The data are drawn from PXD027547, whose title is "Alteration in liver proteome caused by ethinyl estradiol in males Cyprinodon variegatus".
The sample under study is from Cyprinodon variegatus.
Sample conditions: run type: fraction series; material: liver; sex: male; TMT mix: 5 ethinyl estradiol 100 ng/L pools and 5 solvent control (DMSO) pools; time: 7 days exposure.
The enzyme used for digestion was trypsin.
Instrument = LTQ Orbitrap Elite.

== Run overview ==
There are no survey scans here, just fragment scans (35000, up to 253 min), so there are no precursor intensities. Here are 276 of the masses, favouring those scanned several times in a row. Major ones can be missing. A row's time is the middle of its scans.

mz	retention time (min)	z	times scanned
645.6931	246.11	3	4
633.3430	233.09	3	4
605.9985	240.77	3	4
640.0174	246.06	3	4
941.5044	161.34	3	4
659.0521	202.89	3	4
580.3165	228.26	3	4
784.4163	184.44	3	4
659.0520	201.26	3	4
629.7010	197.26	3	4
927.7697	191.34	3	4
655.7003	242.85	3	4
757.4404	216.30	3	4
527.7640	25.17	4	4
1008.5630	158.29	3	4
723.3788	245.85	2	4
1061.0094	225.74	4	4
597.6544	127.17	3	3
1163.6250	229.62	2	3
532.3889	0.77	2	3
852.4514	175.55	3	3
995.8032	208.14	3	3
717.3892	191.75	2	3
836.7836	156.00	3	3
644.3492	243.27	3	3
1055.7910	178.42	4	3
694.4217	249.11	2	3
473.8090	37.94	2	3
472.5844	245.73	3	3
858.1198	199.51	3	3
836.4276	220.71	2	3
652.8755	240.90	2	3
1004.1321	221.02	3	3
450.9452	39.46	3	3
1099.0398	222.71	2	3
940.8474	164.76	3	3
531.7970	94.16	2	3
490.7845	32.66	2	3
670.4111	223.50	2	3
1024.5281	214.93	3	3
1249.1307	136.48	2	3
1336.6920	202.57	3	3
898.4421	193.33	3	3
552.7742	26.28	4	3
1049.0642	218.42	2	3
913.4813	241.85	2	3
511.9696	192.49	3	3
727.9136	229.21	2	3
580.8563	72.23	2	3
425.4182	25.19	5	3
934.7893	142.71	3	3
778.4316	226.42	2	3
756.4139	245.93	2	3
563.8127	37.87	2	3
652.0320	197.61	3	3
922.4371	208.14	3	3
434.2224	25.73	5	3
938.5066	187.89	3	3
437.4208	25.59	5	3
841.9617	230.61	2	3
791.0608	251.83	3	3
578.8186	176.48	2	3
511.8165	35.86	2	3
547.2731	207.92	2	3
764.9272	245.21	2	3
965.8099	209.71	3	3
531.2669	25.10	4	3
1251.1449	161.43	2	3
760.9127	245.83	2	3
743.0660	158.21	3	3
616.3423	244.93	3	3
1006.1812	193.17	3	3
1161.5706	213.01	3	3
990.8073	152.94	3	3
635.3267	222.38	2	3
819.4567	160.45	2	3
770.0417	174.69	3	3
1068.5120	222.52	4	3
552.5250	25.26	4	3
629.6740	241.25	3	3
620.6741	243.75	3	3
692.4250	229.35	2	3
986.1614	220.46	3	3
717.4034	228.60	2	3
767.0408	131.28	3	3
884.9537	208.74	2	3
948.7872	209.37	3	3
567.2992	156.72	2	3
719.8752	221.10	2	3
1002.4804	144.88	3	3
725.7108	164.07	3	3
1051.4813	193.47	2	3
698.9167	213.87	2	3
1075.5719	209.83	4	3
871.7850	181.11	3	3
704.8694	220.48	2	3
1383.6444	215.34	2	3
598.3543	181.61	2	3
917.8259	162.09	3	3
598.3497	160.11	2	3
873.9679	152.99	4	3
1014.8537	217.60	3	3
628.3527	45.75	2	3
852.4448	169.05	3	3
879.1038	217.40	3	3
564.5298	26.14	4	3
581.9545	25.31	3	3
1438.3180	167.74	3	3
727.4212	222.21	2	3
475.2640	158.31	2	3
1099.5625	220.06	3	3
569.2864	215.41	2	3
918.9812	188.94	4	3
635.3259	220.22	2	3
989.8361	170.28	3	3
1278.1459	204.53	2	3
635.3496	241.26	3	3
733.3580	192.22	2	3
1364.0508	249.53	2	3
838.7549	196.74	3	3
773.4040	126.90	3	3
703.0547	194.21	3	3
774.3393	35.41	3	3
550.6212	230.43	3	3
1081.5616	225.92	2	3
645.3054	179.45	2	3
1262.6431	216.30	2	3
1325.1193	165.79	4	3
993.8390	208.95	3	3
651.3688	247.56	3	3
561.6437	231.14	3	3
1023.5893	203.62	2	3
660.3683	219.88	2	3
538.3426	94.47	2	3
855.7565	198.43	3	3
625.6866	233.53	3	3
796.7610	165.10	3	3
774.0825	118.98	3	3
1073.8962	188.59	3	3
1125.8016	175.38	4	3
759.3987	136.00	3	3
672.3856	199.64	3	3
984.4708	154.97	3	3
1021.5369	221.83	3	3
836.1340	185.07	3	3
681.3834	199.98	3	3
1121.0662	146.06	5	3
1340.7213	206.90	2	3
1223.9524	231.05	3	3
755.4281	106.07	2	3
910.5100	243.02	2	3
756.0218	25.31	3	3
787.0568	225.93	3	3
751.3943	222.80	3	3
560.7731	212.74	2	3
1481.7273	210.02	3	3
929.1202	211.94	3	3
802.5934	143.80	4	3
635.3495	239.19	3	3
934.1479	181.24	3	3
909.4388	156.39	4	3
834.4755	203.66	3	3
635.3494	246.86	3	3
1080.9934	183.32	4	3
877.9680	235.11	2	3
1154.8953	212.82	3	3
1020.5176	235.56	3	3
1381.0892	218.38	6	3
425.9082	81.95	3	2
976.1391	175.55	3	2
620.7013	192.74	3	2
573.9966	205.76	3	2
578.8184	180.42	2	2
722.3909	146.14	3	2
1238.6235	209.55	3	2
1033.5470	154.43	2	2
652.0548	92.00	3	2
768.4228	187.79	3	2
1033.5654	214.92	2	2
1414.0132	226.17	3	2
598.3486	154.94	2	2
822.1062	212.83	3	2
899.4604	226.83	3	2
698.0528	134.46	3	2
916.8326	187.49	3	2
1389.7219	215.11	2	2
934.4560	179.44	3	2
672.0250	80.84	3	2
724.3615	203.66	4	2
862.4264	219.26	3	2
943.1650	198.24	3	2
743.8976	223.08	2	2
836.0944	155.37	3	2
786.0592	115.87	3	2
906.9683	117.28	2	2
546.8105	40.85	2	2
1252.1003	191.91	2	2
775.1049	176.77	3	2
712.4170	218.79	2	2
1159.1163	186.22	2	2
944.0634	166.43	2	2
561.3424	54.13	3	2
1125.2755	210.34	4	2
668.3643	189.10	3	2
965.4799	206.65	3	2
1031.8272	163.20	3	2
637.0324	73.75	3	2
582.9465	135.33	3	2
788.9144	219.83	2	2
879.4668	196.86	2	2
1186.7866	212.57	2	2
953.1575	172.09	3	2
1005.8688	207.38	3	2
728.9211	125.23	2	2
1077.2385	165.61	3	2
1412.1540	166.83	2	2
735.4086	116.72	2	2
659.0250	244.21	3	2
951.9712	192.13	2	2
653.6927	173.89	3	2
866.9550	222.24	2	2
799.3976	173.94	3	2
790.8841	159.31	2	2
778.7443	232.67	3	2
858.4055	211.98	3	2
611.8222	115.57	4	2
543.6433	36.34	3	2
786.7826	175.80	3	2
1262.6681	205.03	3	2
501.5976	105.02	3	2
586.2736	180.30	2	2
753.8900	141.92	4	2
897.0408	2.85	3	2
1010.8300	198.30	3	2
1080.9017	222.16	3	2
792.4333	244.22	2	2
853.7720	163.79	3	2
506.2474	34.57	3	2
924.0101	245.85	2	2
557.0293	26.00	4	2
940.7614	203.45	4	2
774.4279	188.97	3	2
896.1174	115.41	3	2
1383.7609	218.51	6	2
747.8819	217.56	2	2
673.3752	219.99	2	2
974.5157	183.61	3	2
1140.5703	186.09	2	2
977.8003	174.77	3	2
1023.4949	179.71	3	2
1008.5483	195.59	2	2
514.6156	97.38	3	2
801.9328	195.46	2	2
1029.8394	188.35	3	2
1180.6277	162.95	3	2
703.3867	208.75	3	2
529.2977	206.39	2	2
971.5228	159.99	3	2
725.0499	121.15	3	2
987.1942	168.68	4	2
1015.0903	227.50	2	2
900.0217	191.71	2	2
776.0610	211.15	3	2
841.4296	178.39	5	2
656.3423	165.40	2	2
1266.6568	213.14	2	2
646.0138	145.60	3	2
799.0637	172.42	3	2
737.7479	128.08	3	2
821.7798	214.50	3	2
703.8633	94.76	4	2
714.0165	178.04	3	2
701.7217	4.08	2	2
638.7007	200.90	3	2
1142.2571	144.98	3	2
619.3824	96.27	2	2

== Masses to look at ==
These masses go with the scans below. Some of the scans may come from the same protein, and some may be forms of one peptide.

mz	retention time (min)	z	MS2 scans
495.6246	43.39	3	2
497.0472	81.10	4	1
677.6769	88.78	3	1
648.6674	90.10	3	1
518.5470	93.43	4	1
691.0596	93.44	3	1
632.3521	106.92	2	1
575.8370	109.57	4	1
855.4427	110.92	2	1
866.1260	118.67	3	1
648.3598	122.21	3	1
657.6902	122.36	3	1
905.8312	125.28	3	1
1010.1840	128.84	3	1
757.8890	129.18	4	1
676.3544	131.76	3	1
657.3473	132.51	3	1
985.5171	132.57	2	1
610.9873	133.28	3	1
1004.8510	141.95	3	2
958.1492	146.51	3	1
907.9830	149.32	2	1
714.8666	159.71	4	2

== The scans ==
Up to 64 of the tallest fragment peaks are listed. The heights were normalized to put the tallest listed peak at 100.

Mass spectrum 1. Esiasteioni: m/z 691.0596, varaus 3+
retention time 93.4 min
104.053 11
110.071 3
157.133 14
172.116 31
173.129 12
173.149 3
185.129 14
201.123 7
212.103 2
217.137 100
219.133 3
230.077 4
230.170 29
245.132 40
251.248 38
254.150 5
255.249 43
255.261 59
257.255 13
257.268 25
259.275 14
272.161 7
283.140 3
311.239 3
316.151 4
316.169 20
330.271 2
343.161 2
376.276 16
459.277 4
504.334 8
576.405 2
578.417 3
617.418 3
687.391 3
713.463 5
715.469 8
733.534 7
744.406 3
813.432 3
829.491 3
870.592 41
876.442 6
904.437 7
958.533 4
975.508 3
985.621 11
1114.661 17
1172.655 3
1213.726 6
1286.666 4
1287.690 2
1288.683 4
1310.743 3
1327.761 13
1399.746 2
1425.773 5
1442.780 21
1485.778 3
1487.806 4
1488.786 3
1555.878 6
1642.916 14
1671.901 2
Ions assigned: 376.276: y1, 733.534: y2, 870.592: y3, 985.621: y4, 1114.661: y5, 1213.726: y6, 1327.761: y7, 1555.878: y9, 1642.916: y10, 245.132: b2, 316.169: b3, 1310.743: y7-NH3, 1425.773: y8-NH3, 217.137: a2, 157.133: internal IA-CO, 173.129: internal LS-CO, 185.129: internal IA, 201.123: internal LS, 230.077: internal DN, 254.150: internal ALS-H2O, 272.161: internal ALS, 316.151: internal SID, 343.161: internal IDN, 104.053: immonium M, 110.071: immonium H, 230.170: intact tag
Possible identities:
1. MIALSIDNVEDHK[TMT6plex]K[TMT6plex]	0.99
From: Peroxiredoxin-6 (A0A3Q2E494)

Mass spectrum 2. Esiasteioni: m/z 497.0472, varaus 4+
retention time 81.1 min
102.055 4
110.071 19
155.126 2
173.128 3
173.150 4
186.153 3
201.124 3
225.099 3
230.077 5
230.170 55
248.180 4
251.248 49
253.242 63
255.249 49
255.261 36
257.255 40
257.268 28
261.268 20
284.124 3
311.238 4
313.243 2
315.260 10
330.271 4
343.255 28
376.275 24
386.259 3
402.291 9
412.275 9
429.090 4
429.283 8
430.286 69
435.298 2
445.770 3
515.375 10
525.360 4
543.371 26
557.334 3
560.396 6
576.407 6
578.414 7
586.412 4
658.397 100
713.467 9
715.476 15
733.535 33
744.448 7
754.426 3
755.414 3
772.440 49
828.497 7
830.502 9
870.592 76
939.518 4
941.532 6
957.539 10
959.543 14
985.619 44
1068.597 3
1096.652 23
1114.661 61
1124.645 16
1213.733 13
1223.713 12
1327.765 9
Relative to scan 1, the neutral mass is about 86.00 Da lighter. Shared peaks include scan 1's y1, y2, y3, y4, y5, y6 and y7.
Ions assigned: 376.275: y1, 733.535: y2, 870.592: y3, 985.619: y4, 1114.661: y5, 1213.733: y6, 1327.765: y7, 343.255: b1, 430.286: b2, 543.371: b3, 658.397: b4, 772.440: b5, 1096.652: y5-H2O, 412.275: b2-H2O, 525.360: b3-H2O, 754.426: b5-H2O, 755.414: b5-NH3, 315.260: a1, 402.291: a2, 515.375: a3, 744.448: a5, 173.128: internal SI-CO, 201.124: internal SI, 230.077: internal DN, 102.055: immonium E, 110.071: immonium H, 230.170: intact tag
Possible identities:
1. [TMT6plex]-LSIDNVEDHK[TMT6plex]K[TMT6plex]	0.99
From: Peroxiredoxin-6 (A0A3Q2E494)

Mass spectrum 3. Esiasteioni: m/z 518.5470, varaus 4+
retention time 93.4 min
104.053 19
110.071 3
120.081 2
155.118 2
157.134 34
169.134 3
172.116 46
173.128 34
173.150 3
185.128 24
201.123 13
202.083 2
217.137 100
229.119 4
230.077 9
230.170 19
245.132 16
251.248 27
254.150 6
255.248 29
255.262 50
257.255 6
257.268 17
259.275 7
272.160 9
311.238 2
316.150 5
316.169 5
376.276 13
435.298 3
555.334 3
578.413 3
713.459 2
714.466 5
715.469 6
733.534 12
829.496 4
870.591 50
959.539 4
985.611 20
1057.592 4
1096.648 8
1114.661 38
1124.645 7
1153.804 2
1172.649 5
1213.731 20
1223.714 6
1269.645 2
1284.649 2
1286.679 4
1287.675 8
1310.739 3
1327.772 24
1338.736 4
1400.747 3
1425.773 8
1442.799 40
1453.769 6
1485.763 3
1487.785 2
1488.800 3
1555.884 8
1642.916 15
Same neutral mass as scan 1, in a different charge state and at about the same time. The peaks in common include scan 1's y2, y3, y4, y5, y6, y7, y9 and y10.
Ions assigned: 376.276: y1, 733.534: y2, 870.591: y3, 985.611: y4, 1114.661: y5, 1213.731: y6, 1327.772: y7, 1442.799: y8, 1555.884: y9, 1642.916: y10, 245.132: b2, 316.169: b3, 1096.648: y5-H2O, 1310.739: y7-NH3, 1425.773: y8-NH3, 217.137: a2, 157.134: internal IA-CO, 173.128: internal LS-CO, 185.128: internal IA, 201.123: internal LS, 202.083: internal DN-CO, 229.119: internal ID, 230.077: internal DN, 254.150: internal ALS-H2O, 272.160: internal ALS, 316.150: internal SID, 104.053: immonium M, 110.071: immonium H, 230.170: intact tag
Possible identities:
1. MIALSIDNVEDHK[TMT6plex]K[TMT6plex]	0.99
From: Peroxiredoxin-6 (A0A3Q2E494)

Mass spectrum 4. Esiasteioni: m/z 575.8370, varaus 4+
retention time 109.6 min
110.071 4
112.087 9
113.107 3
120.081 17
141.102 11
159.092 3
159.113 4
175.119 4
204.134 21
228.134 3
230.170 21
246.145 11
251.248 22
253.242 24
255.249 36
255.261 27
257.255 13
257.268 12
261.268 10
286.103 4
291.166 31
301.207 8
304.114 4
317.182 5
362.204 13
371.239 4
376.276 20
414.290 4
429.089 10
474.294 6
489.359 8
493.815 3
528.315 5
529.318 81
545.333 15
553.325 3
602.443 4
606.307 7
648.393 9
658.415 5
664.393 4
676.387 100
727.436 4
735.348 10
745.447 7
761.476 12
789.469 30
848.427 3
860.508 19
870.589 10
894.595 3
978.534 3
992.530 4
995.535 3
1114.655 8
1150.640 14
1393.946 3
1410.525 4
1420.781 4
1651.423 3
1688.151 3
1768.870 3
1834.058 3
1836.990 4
Compared with scan 3, this peptide measures about 229.16 Da heavier. The peaks in common include scan 3's y1, y3 and y5. Shifted by that mass: that scan's b2 to 474.294, b3 to 545.333.
Ions assigned: 376.276: y1, 870.589: y3, 1114.655: y5, 664.393: y7²⁺, 474.294: b2, 545.333: b3, 658.415: b4, 745.447: b5, 727.436: b5-H2O, 110.071: immonium H, 230.170: intact tag
Possible identities:
1. [TMT6plex]-MIALSIDNVEDHK[TMT6plex]K[TMT6plex]	0.90
From: Peroxiredoxin-6 (A0A3Q2E494)

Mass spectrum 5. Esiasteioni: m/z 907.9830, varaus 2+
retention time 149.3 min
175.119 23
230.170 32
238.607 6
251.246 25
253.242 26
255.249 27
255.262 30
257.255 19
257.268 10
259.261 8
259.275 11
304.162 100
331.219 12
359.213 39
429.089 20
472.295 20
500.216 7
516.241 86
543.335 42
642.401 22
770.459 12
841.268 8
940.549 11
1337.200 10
Ions assigned: 175.119: y1, 304.162: y2, 516.241: y4, 359.213: b1, 472.295: b2, 543.335: b3, 642.401: b4, 770.459: b5, 331.219: a1, 230.170: intact tag
Possible identities:
1. [TMT6plex]-ELAVQLGMLDPDER	0.99
From: Peroxiredoxin-6 (A0A3Q2E494)

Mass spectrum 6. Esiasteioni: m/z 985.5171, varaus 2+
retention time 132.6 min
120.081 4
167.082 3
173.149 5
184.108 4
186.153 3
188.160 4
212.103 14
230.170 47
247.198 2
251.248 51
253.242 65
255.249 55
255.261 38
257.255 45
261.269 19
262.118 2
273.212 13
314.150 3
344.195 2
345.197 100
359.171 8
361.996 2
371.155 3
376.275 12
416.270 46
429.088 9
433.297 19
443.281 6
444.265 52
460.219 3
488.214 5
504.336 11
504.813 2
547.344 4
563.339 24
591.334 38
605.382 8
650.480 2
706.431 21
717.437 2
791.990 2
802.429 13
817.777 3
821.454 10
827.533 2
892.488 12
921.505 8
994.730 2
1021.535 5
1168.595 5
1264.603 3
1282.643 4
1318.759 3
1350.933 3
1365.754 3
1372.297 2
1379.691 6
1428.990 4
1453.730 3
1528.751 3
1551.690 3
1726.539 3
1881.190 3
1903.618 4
Ions assigned: 376.275: y1, 433.297: y2, 504.336: y3, 605.382: y4, 706.431: y5, 821.454: y6, 892.488: y7, 1021.535: y8, 1168.595: y9, 1282.643: y10, 1379.691: y11, 345.197: b1, 444.265: b2, 591.334: b3, 802.429: b5, 1264.603: b9, 416.270: a2, 563.339: a3, 184.108: internal PN-CO, 212.103: internal PN, 262.118: internal NF, 344.195: internal VFP, 359.171: internal FPN, 488.214: internal PNFE, 120.081: immonium F, 230.170: intact tag
Possible identities:
1. [TMT6plex]-DVFPNFEADTTAGK[TMT6plex]	0.99
From: Peroxiredoxin-6 (A0A3Q2E494)

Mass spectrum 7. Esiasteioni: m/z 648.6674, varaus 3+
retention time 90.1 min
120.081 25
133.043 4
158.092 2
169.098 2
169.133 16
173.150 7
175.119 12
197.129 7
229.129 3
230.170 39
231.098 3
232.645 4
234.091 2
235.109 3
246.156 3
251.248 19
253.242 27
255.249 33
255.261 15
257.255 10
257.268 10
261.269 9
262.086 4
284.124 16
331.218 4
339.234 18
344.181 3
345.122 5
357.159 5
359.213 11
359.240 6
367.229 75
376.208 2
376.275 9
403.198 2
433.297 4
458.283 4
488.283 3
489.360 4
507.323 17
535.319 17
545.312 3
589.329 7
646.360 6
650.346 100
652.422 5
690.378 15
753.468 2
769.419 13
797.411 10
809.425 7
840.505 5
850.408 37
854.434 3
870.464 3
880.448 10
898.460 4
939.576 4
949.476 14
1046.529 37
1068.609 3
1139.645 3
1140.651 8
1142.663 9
Ions assigned: 175.119: y1, 246.156: y2, 359.240: y3, 488.283: y4, 589.329: y5, 690.378: y6, 850.408: y7, 949.476: y8, 1046.529: y9, 367.229: b1, 232.645: b2²⁺, 535.319: b3, 650.346: b4, 797.411: b5, 898.460: b6, 158.092: y1-NH3, 229.129: y2-NH3, 880.448: b6-H2O, 339.234: a1, 507.323: a3, 769.419: a5, 870.464: a6, 169.098: internal PA, 169.133: internal PV-CO, 197.129: internal PV, 231.098: internal TE, 234.091: internal C[Carbamidomethyl]T-CO, 262.086: internal C[Carbamidomethyl]T, 284.124: internal PAD, 344.181: internal TEL, 357.159: internal PVC[Carbamidomethyl], 120.081: immonium F, 133.043: immonium C(cam), 230.170: intact tag
Possible identities:
1. [TMT6plex]-HPADFTPVC[Carbamidomethyl]TTELAR	0.99
From: Peroxiredoxin-6 (A0A3Q2E494)

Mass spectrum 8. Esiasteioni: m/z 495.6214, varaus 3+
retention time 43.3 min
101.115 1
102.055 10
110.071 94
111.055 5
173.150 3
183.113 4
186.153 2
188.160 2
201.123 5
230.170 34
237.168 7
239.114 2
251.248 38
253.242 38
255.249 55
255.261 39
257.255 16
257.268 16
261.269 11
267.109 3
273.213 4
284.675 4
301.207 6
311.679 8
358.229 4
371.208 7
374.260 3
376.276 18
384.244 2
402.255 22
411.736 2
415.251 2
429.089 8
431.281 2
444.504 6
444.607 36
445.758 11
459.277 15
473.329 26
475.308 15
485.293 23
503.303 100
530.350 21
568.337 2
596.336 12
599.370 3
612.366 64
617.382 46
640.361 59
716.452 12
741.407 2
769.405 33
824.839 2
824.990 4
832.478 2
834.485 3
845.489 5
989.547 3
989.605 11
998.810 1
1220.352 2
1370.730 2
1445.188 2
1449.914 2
Ions assigned: 376.276: y1, 473.329: y2, 237.168: y2²⁺, 530.350: y3, 617.382: y4, 716.452: y5, 845.489: y6, 301.207: b1, 402.255: b2, 503.303: b3, 640.361: b4, 769.405: b5, 599.370: y4-H2O, 384.244: b2-H2O, 485.293: b3-H2O, 311.679: b4-H2O²⁺, 273.213: a1, 374.260: a2, 475.308: a3, 612.366: a4, 741.407: a5, 239.114: internal TH, 267.109: internal HE, 102.055: immonium E, 110.071: immonium H, 230.170: intact tag
Possible identities:
1. [TMT6plex]-ATTHEVSGPK[TMT6plex]	0.99
From: ENTH domain-containing protein (A0A3Q2D278)

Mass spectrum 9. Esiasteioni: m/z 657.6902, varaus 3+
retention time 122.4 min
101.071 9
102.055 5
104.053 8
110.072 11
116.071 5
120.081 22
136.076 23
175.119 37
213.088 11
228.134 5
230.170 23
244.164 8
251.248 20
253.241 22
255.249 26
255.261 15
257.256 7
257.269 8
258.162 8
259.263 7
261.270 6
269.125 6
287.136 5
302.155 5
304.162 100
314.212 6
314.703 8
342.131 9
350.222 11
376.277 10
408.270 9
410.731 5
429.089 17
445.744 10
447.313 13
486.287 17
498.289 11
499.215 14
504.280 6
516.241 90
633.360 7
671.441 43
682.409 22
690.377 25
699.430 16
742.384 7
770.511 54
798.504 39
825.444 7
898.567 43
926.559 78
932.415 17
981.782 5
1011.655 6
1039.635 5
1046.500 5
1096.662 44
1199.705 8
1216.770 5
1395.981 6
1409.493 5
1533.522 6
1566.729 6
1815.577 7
Relative to scan 5, the neutral mass is about 156.10 Da heavier. The peaks in common include that scan's y1, y2 and y4. Shifted by that mass: scan 5's b3 to 699.430 (b4 here), b4 to 798.504 (b5 here), b5 to 926.559 (b6 here).
Ions assigned: 175.119: y1, 304.162: y2, 516.241: y4, 932.415: y8, 258.162: b2²⁺, 314.703: b3²⁺, 699.430: b4, 350.222: b4²⁺, 798.504: b5, 926.559: b6, 1039.635: b7, 1096.662: b8, 287.136: y2-NH3, 499.215: y4-NH3, 498.289: b2-NH3, 682.409: b4-NH3, 825.444: b13-H2O²⁺, 671.441: a4, 770.511: a5, 898.567: a6, 1011.655: a7, 213.088: internal DP, 228.134: internal VQ, 302.155: internal LGM, 342.131: internal PDE, 101.071: immonium Q, 102.055: immonium E, 104.053: immonium M, 230.170: intact tag
Possible identities:
1. [TMT6plex]-RELAVQLGMLDPDER	0.99
From: Peroxiredoxin-6 (A0A3Q2E494)

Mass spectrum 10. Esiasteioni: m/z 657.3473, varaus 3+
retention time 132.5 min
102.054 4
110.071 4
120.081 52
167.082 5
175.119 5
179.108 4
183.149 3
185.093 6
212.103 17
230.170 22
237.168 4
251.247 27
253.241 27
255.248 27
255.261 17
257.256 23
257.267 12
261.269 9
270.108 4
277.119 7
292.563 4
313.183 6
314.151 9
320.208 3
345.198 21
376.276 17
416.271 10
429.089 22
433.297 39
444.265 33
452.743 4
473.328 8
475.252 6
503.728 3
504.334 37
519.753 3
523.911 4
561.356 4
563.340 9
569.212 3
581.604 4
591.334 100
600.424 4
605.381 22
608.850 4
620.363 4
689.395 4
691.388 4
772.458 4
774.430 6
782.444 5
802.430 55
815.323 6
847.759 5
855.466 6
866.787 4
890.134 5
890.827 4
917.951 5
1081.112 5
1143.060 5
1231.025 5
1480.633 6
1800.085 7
Same neutral mass as scan 6, in a different charge state and at about the same time. Shared peaks include scan 6's b1, b2, b3, b5, y1, y2, y3 and y4.
Ions assigned: 376.276: y1, 433.297: y2, 504.334: y3, 605.381: y4, 345.198: b1, 444.265: b2, 591.334: b3, 802.430: b5, 416.271: a2, 563.340: a3, 774.430: a5, 212.103: internal PN, 277.119: internal FE, 102.054: immonium E, 120.081: immonium F, 230.170: intact tag
Possible identities:
1. [TMT6plex]-DVFPNFEADTTAGK[TMT6plex]	0.99
From: Peroxiredoxin-6 (A0A3Q2E494)

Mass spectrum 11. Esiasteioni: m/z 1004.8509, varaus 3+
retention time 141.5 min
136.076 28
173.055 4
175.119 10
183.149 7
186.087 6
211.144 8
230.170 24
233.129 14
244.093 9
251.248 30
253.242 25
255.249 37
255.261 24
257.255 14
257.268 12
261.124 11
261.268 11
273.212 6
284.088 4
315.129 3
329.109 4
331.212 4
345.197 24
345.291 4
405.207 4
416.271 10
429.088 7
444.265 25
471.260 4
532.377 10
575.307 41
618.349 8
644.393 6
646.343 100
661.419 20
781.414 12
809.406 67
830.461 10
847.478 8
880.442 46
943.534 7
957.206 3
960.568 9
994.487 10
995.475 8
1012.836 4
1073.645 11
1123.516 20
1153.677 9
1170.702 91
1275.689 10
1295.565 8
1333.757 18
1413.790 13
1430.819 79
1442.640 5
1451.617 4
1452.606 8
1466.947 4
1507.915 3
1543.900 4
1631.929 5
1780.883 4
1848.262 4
Ions assigned: 175.119: y1, 532.377: y2, 661.419: y3, 331.212: y3²⁺, 847.478: y5, 960.568: y6, 1073.645: y7, 1170.702: y8, 1333.757: y9, 1430.819: y10, 1543.900: y11, 345.197: b1, 444.265: b2, 575.307: b3, 646.343: b4, 809.406: b5, 880.442: b6, 994.487: b7, 1295.565: b10, 644.393: y3-NH3, 830.461: y5-NH3, 943.534: y6-NH3, 1153.677: y8-NH3, 1413.790: y10-NH3, 1451.617: b12-H2O, 1452.606: b12-NH3, 416.271: a2, 618.349: a4, 781.414: a5, 173.055: internal GD, 183.149: internal LP-CO, 186.087: internal AN, 211.144: internal LP, 233.129: internal PY-CO, 244.093: internal NE, 261.124: internal PY, 315.129: internal ANE, 471.260: internal LPYP, 136.076: immonium Y, 230.170: intact tag
Possible identities:
1. [TMT6plex]-DVMAYANEGDSSLPYPIIADEK[TMT6plex]R	0.99
From: Peroxiredoxin-6 (A0A3Q2E494)

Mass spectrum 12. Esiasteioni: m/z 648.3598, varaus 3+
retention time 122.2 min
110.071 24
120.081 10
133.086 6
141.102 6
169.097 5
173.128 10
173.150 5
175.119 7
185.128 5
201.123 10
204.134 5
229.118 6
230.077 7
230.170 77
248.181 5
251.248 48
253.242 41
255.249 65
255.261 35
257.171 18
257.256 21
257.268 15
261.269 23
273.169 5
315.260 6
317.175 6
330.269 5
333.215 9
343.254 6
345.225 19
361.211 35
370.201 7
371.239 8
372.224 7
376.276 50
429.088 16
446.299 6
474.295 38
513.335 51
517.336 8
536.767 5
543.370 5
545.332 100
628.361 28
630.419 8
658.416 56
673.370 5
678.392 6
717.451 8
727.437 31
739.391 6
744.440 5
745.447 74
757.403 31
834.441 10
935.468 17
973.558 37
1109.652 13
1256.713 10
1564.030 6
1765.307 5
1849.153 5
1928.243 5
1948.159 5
Compared with scan 4, the neutral mass is about 357.26 Da lighter. Shared peaks include that scan's b2, b3, b4, b5 and y1. Moved by the same mass: scan 4's y3 to 513.335 (y2 here), y5 to 757.403 (y4 here).
Ions assigned: 376.276: y1, 513.335: y2, 257.171: y2²⁺, 628.361: y3, 757.403: y4, 361.211: b1, 474.295: b2, 545.332: b3, 658.416: b4, 745.447: b5, 973.558: b7, 739.391: y4-H2O, 370.201: y4-H2O²⁺, 727.437: b5-H2O, 333.215: a1, 446.299: a2, 517.336: a3, 630.419: a4, 717.451: a5, 173.128: internal LS-CO, 185.128: internal IA, 201.123: internal LS, 229.118: internal ID, 230.077: internal DN, 110.071: immonium H, 230.170: intact tag
Possible identities:
1. [TMT6plex]-MIALSIDNVEDHK[TMT6plex]	0.99
From: Peroxiredoxin-6 (A0A3Q2E494)

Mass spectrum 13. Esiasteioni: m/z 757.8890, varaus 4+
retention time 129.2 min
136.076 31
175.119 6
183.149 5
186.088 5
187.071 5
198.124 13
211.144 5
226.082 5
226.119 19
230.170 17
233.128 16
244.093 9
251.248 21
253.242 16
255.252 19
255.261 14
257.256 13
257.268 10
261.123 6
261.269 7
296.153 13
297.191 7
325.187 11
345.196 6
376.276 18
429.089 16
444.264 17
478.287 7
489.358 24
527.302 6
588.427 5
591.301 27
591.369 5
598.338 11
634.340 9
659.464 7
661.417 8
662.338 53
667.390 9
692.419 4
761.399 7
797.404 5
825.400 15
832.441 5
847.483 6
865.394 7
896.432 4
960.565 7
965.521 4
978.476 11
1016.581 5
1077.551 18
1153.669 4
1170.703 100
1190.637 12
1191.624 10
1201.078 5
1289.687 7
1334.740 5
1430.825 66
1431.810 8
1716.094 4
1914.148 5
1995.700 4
Compared with scan 11, this peptide measures about 16.00 Da heavier. Recurring here: scan 11's b1, b2, y1, y3, y5, y6, y8 and y10. Moved by the same mass: scan 11's b3 to 591.301, b4 to 662.338, b5 to 825.400, b6 to 896.432.
Ions assigned: 175.119: y1, 661.417: y3, 847.483: y5, 960.565: y6, 1170.703: y8, 667.390: y9²⁺, 1430.825: y10, 345.196: b1, 444.264: b2, 591.301: b3, 662.338: b4, 825.400: b5, 896.432: b6, 1153.669: y8-NH3, 527.302: b3-CH4SO, 598.338: b4-CH4SO, 761.399: b5-CH4SO, 832.441: b6-CH4SO, 634.340: a4, 797.404: a5, 183.149: internal LP-CO, 186.088: internal AN, 187.071: internal EG, 211.144: internal LP, 226.082: internal NE-H2O, 233.128: internal PY-CO, 244.093: internal NE, 261.123: internal PY, 136.076: immonium Y, 230.170: intact tag
Possible identities:
1. [TMT6plex]-DVM[Oxidation]AYANEGDSSLPYPIIADEK[TMT6plex]R	0.99
From: Peroxiredoxin-6 (A0A3Q2E494)
Likely co-fragmented peptide: [TMT6plex]-FTITAGSGEGADDC[Carbamidomethyl]AVLK[TMT6plex] (3+, m/z 757.40): 376.276: y1, 478.287: b2, 489.358: y2, 588.427: y3, 591.369: b3, 659.464: y4, 692.419: b4

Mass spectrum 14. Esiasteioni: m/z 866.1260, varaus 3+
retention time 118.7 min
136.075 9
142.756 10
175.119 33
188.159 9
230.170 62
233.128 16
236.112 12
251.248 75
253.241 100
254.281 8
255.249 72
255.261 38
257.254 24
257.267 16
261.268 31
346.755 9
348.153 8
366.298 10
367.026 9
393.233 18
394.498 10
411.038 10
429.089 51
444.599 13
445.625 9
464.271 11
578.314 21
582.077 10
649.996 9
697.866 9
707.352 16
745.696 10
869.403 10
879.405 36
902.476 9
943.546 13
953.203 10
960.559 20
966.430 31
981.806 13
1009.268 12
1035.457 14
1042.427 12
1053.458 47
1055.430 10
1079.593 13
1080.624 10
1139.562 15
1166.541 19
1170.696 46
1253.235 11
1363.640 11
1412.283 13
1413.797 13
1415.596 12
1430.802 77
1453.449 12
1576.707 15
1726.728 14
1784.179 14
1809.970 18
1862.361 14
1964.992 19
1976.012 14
Against scan 11, the neutral mass is about 416.17 Da lighter. Shared peaks include scan 11's y1, y6, y8 and y10. Shifted by that mass: scan 11's b5 to 393.233 (b1 here), b6 to 464.271 (b2 here), b7 to 578.314 (b3 here), b10 to 879.405 (b6 here).
Ions assigned: 175.119: y1, 960.559: y6, 1170.696: y8, 1430.802: y10, 393.233: b1, 464.271: b2, 578.314: b3, 707.352: b4, 879.405: b6, 966.430: b7, 1053.458: b8, 1166.541: b9, 943.546: y6-NH3, 1413.797: y10-NH3, 1035.457: b8-H2O, 136.075: immonium Y, 230.170: intact tag
Possible identities:
1. [TMT6plex]-YANEGDSSLPYPIIADEK[TMT6plex]R	0.99
From: Peroxiredoxin-6 (A0A3Q2E494)

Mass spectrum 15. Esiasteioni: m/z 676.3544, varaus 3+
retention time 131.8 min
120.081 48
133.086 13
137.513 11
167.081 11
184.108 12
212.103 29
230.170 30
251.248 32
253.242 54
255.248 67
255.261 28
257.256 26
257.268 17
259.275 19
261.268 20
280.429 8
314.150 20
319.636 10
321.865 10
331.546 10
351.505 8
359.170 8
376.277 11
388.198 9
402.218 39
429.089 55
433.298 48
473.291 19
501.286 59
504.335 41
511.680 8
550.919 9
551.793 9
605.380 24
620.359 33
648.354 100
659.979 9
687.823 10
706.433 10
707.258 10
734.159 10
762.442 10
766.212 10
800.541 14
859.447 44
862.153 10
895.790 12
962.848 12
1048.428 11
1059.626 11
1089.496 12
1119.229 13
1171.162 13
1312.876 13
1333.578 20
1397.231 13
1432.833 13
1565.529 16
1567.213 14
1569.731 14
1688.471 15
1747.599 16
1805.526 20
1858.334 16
Against scan 10, the neutral mass is about 57.02 Da heavier. The peaks in common include scan 10's y1, y2, y3 and y4. Moved by the same mass: that scan's b1 to 402.218 (b2 here), b2 to 501.286 (b3 here), b3 to 648.354 (b4 here), b5 to 859.447 (b6 here).
Ions assigned: 376.277: y1, 433.298: y2, 504.335: y3, 605.380: y4, 706.433: y5, 402.218: b2, 501.286: b3, 648.354: b4, 859.447: b6, 473.291: a3, 620.359: a4, 359.170: internal FPN, 120.081: immonium F, 230.170: intact tag
Possible identities:
1. [TMT6plex]-GDVFPNFEADTTAGK[TMT6plex]	0.99
From: Peroxiredoxin-6 (A0A3Q2E494)

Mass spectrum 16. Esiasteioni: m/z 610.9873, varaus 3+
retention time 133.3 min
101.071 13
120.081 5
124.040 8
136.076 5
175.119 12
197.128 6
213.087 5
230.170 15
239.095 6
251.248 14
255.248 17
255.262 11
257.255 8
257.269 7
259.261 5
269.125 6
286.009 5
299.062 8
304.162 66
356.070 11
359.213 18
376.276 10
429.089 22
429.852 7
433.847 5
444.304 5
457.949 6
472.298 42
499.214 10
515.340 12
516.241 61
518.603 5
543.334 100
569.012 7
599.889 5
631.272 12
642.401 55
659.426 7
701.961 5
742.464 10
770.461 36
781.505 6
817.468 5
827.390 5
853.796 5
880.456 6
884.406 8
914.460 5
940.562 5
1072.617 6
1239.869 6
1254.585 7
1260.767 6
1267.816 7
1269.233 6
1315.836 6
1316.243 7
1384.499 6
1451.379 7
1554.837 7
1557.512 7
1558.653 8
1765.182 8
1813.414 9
Against scan 5, this peptide measures about 15.99 Da heavier. Shared peaks include that scan's b1, b2, b3, b4, b5, y1, y2 and y4.
Ions assigned: 175.119: y1, 304.162: y2, 516.241: y4, 631.272: y5, 359.213: b1, 472.298: b2, 543.334: b3, 642.401: b4, 770.461: b5, 940.562: b7, 499.214: y4-NH3, 827.390: y7-CH4SO, 884.406: y8-CH4SO, 444.304: a2, 515.340: a3, 742.464: a5, 213.087: internal DP, 101.071: immonium Q, 230.170: intact tag
Possible identities:
1. [TMT6plex]-ELAVQLGM[Oxidation]LDPDER	0.99
From: Peroxiredoxin-6 (A0A3Q2E494)

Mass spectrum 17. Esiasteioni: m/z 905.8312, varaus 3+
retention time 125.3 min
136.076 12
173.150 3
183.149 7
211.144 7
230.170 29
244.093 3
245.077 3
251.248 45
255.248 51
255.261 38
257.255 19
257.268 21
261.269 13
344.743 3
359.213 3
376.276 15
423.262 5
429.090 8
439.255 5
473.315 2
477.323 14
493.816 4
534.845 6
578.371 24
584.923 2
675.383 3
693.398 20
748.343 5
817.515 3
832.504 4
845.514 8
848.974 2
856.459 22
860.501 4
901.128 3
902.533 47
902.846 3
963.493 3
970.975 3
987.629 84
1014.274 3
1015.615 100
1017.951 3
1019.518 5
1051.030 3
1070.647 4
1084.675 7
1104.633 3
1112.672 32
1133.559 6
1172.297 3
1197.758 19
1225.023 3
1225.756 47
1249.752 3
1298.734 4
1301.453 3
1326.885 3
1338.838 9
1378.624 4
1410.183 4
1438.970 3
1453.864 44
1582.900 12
Ions assigned: 376.276: y1, 477.323: y2, 578.371: y3, 693.398: y4, 856.459: y5, 1019.518: y6, 1133.559: y7, 359.213: b1, 845.514: b3, 423.262: b3²⁺, 902.533: b4, 1015.615: b5, 1112.672: b6, 1225.756: b7, 1338.838: b8, 1453.864: b9, 1582.900: b10, 848.974: b11²⁺, 675.383: y4-H2O, 817.515: a3, 987.629: a5, 1084.675: a6, 1197.758: a7, 183.149: internal LP-CO, 211.144: internal LP, 244.093: internal EN, 245.077: internal DE, 439.255: internal PLID, 136.076: immonium Y, 230.170: intact tag
Possible identities:
1. [TMT6plex]-EK[TMT6plex]EGLPLIDENYYDTTK[TMT6plex]	0.99
From: NADH dehydrogenase [ubiquinone] 1 beta subcomplex subunit 11, mitochondrial (A0A3Q2CYK1)

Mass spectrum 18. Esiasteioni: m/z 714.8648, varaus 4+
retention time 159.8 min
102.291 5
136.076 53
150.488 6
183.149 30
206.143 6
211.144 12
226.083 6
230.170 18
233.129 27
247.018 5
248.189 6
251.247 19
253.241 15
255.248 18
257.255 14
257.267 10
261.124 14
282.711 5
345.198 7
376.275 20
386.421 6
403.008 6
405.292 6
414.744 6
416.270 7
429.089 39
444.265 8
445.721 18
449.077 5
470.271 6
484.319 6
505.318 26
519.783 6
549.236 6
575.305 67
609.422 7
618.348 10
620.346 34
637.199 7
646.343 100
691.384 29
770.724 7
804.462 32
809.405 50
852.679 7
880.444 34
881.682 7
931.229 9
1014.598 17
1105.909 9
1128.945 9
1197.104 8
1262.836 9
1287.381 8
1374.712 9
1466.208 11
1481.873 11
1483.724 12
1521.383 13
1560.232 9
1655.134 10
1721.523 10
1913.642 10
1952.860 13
Against scan 11, this peptide measures about 156.10 Da lighter. Shared peaks include that scan's b1, b2, b3, b4, b5 and b6. Shifted by that mass: that scan's y2 to 376.275 (y1 here), y3 to 505.318 (y2 here), y5 to 691.384 (y4 here), y6 to 804.462 (y5 here), y8 to 1014.598 (y7 here).
Ions assigned: 376.275: y1, 505.318: y2, 620.346: y3, 691.384: y4, 804.462: y5, 1014.598: y7, 345.198: b1, 444.265: b2, 575.305: b3, 646.343: b4, 809.405: b5, 880.444: b6, 416.270: a2, 618.348: a4, 183.149: internal LP-CO, 211.144: internal LP, 233.129: internal PY-CO, 261.124: internal PY, 136.076: immonium Y, 230.170: intact tag
Possible identities:
1. [TMT6plex]-DVMAYANEGDSSLPYPIIADEK[TMT6plex]	0.99
From: Peroxiredoxin-6 (A0A3Q2E494)

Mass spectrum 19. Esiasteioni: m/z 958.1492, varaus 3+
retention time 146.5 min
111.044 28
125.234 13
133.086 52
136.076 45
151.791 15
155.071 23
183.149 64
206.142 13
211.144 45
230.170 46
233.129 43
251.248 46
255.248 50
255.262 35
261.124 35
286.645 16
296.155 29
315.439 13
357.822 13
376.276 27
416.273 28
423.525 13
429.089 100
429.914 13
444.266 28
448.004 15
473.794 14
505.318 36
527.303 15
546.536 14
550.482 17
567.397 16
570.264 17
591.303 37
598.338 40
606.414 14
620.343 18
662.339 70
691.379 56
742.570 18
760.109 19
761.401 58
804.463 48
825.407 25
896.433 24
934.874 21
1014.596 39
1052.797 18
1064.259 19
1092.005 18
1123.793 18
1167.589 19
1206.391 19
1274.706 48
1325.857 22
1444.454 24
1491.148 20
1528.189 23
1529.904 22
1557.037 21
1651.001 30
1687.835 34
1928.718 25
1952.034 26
Compared with scan 18, this peptide measures about 16.00 Da heavier. The peaks in common include that scan's b2, y1, y2, y3, y4, y5 and y7. Shifted by that mass: that scan's b3 to 591.303, b4 to 662.339, b5 to 825.407, b6 to 896.433.
Ions assigned: 376.276: y1, 505.318: y2, 620.343: y3, 691.379: y4, 804.463: y5, 1014.596: y7, 1274.706: y9, 444.266: b2, 591.303: b3, 662.339: b4, 825.407: b5, 896.433: b6, 527.303: b3-CH4SO, 598.338: b4-CH4SO, 761.401: b5-CH4SO, 416.273: a2, 136.076: immonium Y, 230.170: intact tag
Possible identities:
1. [TMT6plex]-DVM[Oxidation]AYANEGDSSLPYPIIADEK[TMT6plex]	0.99
From: Peroxiredoxin-6 (A0A3Q2E494)

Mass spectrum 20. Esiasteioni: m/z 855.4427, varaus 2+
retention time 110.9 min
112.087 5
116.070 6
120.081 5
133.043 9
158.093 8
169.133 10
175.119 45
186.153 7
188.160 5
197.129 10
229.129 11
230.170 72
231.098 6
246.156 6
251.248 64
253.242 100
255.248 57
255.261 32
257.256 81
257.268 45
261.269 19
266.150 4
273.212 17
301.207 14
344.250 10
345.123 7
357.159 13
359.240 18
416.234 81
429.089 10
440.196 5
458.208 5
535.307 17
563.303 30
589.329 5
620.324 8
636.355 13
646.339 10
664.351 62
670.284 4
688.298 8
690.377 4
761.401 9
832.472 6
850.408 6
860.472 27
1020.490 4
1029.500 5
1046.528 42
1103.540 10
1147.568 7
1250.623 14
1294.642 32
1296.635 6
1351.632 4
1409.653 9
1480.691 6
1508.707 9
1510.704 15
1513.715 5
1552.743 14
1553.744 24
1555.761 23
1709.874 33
Compared with scan 7, this peptide measures about 234.11 Da lighter. The peaks in common include that scan's y1, y2, y3, y5, y6, y7 and y9. Moved by the same mass: scan 7's b3 to 301.207 (b1 here), b4 to 416.234 (b2 here), b5 to 563.303 (b3 here), b6 to 664.351 (b4 here).
Ions assigned: 175.119: y1, 246.156: y2, 359.240: y3, 589.329: y5, 690.377: y6, 850.408: y7, 1046.528: y9, 1147.568: y10, 1294.642: y11, 301.207: b1, 416.234: b2, 563.303: b3, 664.351: b4, 761.401: b5, 860.472: b6, 1020.490: b7, 1351.632: b10, 158.093: y1-NH3, 229.129: y2-NH3, 1029.500: y9-NH3, 646.339: b4-H2O, 1103.540: b8-H2O, 273.212: a1, 535.307: a3, 636.355: a4, 832.472: a6, 1709.874: p, 357.159: internal PVC[Carbamidomethyl], 458.208: internal TPVC[Carbamidomethyl], 688.298: internal PVC[Carbamidomethyl]TTE, 112.087: immonium R-NH3, 120.081: immonium F, 133.043: immonium C(cam), 230.170: intact tag
Possible identities:
1. [TMT6plex]-ADFTPVC[Carbamidomethyl]TTELAR	0.99
From: Peroxiredoxin-6 (A0A3Q2E494)

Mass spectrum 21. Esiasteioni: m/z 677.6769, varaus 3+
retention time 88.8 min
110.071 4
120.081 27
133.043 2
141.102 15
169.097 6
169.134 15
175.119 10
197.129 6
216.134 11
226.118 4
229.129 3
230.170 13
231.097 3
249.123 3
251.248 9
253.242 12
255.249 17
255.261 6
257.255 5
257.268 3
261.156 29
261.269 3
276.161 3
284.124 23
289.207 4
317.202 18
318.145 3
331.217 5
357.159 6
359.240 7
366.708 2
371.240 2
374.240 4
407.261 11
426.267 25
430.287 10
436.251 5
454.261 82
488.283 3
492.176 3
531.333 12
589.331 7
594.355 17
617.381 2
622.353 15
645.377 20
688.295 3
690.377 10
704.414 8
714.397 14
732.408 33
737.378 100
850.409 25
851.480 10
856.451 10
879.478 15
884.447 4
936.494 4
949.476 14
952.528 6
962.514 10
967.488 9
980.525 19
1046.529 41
Relative to scan 7, the neutral mass is about 87.03 Da heavier. Shared peaks include that scan's y1, y3, y4, y5, y6, y7, y8 and y9. Shifted by that mass, divided by the ion's charge: scan 7's b1 to 454.261 (b2 here), b2²⁺ to 276.161 (b3²⁺ here), b3 to 622.353 (b4 here), b4 to 737.378 (b5 here), b5 to 884.447 (b6 here).
Ions assigned: 175.119: y1, 359.240: y3, 488.283: y4, 589.331: y5, 690.377: y6, 850.409: y7, 949.476: y8, 1046.529: y9, 317.202: b1, 454.261: b2, 276.161: b3²⁺, 622.353: b4, 737.378: b5, 884.447: b6, 229.129: y2-NH3, 436.251: b2-H2O, 967.488: b7-H2O, 289.207: a1, 426.267: a2, 594.355: a4, 856.451: a6, 141.102: internal PA-CO, 169.097: internal PA, 169.134: internal PV-CO, 197.129: internal PV, 231.097: internal TE, 249.123: internal FT, 284.124: internal PAD, 357.159: internal PVC[Carbamidomethyl], 492.176: internal C[Carbamidomethyl]TTE, 688.295: internal PVC[Carbamidomethyl]TTE, 110.071: immonium H, 120.081: immonium F, 133.043: immonium C(cam), 230.170: intact tag
Possible identities:
1. [TMT6plex]-SHPADFTPVC[Carbamidomethyl]TTELAR	0.99
From: Peroxiredoxin-6 (A0A3Q2E494)

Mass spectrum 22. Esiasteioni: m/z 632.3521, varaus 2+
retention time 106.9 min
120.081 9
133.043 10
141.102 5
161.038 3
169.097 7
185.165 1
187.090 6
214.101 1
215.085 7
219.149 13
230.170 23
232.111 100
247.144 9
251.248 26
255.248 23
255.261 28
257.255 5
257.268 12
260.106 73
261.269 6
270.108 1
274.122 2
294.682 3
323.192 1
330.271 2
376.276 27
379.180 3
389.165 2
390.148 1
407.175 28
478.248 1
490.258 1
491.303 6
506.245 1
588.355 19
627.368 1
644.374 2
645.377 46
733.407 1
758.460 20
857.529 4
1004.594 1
Ions assigned: 376.276: y1, 491.303: y2, 588.355: y3, 645.377: y4, 323.192: y4²⁺, 758.460: y5, 857.529: y6, 1004.594: y7, 260.106: b2, 407.175: b3, 506.245: b4, 627.368: y4-H2O, 389.165: b3-H2O, 133.043: a1, 232.111: a2, 379.180: a3, 478.248: a4, 219.149: internal VF-CO, 247.144: internal VF, 270.108: internal GPD, 120.081: immonium F, 230.170: intact tag
Possible identities:
1. C[Carbamidomethyl]VFVIGPDK[TMT6plex]	0.99
From: Peroxiredoxin-6 (A0A3Q2E494)

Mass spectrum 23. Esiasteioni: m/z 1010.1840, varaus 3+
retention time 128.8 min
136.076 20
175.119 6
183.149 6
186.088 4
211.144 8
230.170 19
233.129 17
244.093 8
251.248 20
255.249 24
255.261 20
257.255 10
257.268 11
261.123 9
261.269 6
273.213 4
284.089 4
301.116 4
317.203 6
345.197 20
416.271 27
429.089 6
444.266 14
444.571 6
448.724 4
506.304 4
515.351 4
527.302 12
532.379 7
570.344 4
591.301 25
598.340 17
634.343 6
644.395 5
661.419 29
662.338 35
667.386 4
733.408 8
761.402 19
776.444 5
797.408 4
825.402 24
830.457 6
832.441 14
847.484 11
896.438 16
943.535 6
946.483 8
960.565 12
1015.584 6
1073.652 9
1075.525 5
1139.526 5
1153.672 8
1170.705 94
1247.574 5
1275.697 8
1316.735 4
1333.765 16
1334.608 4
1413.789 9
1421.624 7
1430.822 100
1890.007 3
Same neutral mass as scan 13, at another charge and at about the same time. Shared peaks include that scan's b6, y1, y3, y5, y6, y8, y9²⁺ and y10.
Ions assigned: 175.119: y1, 532.379: y2, 661.419: y3, 776.444: y4, 847.484: y5, 960.565: y6, 1073.652: y7, 1170.705: y8, 1333.765: y9, 667.386: y9²⁺, 1430.822: y10, 1890.007: y15, 345.197: b1, 444.266: b2, 591.301: b3, 662.338: b4, 825.402: b5, 896.438: b6, 1139.526: b8, 515.351: y2-NH3, 644.395: y3-NH3, 830.457: y5-NH3, 943.535: y6-NH3, 1153.672: y8-NH3, 1316.735: y9-NH3, 1413.789: y10-NH3, 527.302: b3-CH4SO, 598.340: b4-CH4SO, 761.402: b5-CH4SO, 832.441: b6-CH4SO, 946.483: b7-CH4SO, 1075.525: b8-CH4SO, 1247.574: b10-CH4SO, 1334.608: b11-CH4SO, 317.203: a1, 416.271: a2, 634.343: a4, 797.408: a5, 183.149: internal LP-CO, 186.088: internal AN, 211.144: internal LP, 233.129: internal PY-CO, 244.093: internal NE, 261.123: internal PY, 301.116: internal NEG, 136.076: immonium Y, 230.170: intact tag
Possible identities:
1. [TMT6plex]-DVM[Oxidation]AYANEGDSSLPYPIIADEK[TMT6plex]R	0.99
From: Peroxiredoxin-6 (A0A3Q2E494)

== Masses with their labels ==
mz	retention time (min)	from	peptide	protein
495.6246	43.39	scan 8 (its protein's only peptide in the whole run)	[TMT6plex]-ATTHEVSGPK[TMT6plex]	ENTH domain-containing protein (A0A3Q2D278) (rests on one peptide)
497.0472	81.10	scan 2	[TMT6plex]-LSIDNVEDHK[TMT6plex]K[TMT6plex]	Peroxiredoxin-6 (A0A3Q2E494)
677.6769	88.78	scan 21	[TMT6plex]-SHPADFTPVC[Carbamidomethyl]TTELAR	Peroxiredoxin-6 (A0A3Q2E494)
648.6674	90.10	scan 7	[TMT6plex]-HPADFTPVC[Carbamidomethyl]TTELAR	Peroxiredoxin-6 (A0A3Q2E494)
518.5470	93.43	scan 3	MIALSIDNVEDHK[TMT6plex]K[TMT6plex]	Peroxiredoxin-6 (A0A3Q2E494)
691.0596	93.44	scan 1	MIALSIDNVEDHK[TMT6plex]K[TMT6plex]	Peroxiredoxin-6 (A0A3Q2E494)
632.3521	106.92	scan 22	C[Carbamidomethyl]VFVIGPDK[TMT6plex]	Peroxiredoxin-6 (A0A3Q2E494)
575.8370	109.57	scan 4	[TMT6plex]-MIALSIDNVEDHK[TMT6plex]K[TMT6plex]	Peroxiredoxin-6 (A0A3Q2E494)
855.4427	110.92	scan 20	[TMT6plex]-ADFTPVC[Carbamidomethyl]TTELAR	Peroxiredoxin-6 (A0A3Q2E494)
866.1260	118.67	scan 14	[TMT6plex]-YANEGDSSLPYPIIADEK[TMT6plex]R	Peroxiredoxin-6 (A0A3Q2E494)
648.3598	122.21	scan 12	[TMT6plex]-MIALSIDNVEDHK[TMT6plex]	Peroxiredoxin-6 (A0A3Q2E494)
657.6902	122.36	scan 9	[TMT6plex]-RELAVQLGMLDPDER	Peroxiredoxin-6 (A0A3Q2E494)
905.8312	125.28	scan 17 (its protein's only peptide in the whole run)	[TMT6plex]-EK[TMT6plex]EGLPLIDENYYDTTK[TMT6plex]	NADH dehydrogenase [ubiquinone] 1 beta subcomplex subunit 11, mitochondrial (A0A3Q2CYK1) (rests on one peptide)
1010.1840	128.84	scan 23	[TMT6plex]-DVM[Oxidation]AYANEGDSSLPYPIIADEK[TMT6plex]R	Peroxiredoxin-6 (A0A3Q2E494)
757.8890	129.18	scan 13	[TMT6plex]-DVM[Oxidation]AYANEGDSSLPYPIIADEK[TMT6plex]R	Peroxiredoxin-6 (A0A3Q2E494)
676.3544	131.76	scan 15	[TMT6plex]-GDVFPNFEADTTAGK[TMT6plex]	Peroxiredoxin-6 (A0A3Q2E494)
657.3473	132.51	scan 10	[TMT6plex]-DVFPNFEADTTAGK[TMT6plex]	Peroxiredoxin-6 (A0A3Q2E494)
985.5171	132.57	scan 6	[TMT6plex]-DVFPNFEADTTAGK[TMT6plex]	Peroxiredoxin-6 (A0A3Q2E494)
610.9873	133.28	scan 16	[TMT6plex]-ELAVQLGM[Oxidation]LDPDER	Peroxiredoxin-6 (A0A3Q2E494)
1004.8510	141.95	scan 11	[TMT6plex]-DVMAYANEGDSSLPYPIIADEK[TMT6plex]R	Peroxiredoxin-6 (A0A3Q2E494)
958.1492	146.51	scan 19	[TMT6plex]-DVM[Oxidation]AYANEGDSSLPYPIIADEK[TMT6plex]	Peroxiredoxin-6 (A0A3Q2E494)
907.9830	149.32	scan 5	[TMT6plex]-ELAVQLGMLDPDER	Peroxiredoxin-6 (A0A3Q2E494)
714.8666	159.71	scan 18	[TMT6plex]-DVMAYANEGDSSLPYPIIADEK[TMT6plex]	Peroxiredoxin-6 (A0A3Q2E494)

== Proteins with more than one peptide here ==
- Scans 1, 2, 3, 4, 5, 6, 7, 9, 10, 11, 12, 13, 14, 15, 16, 18, 19, 20, 21, 22 and 23: 14 peptides of Peroxiredoxin-6 (A0A3Q2E494). These scans cover residues 7-21, 37-52, 67-80, 84-120 and 131-139 of its 221 residues.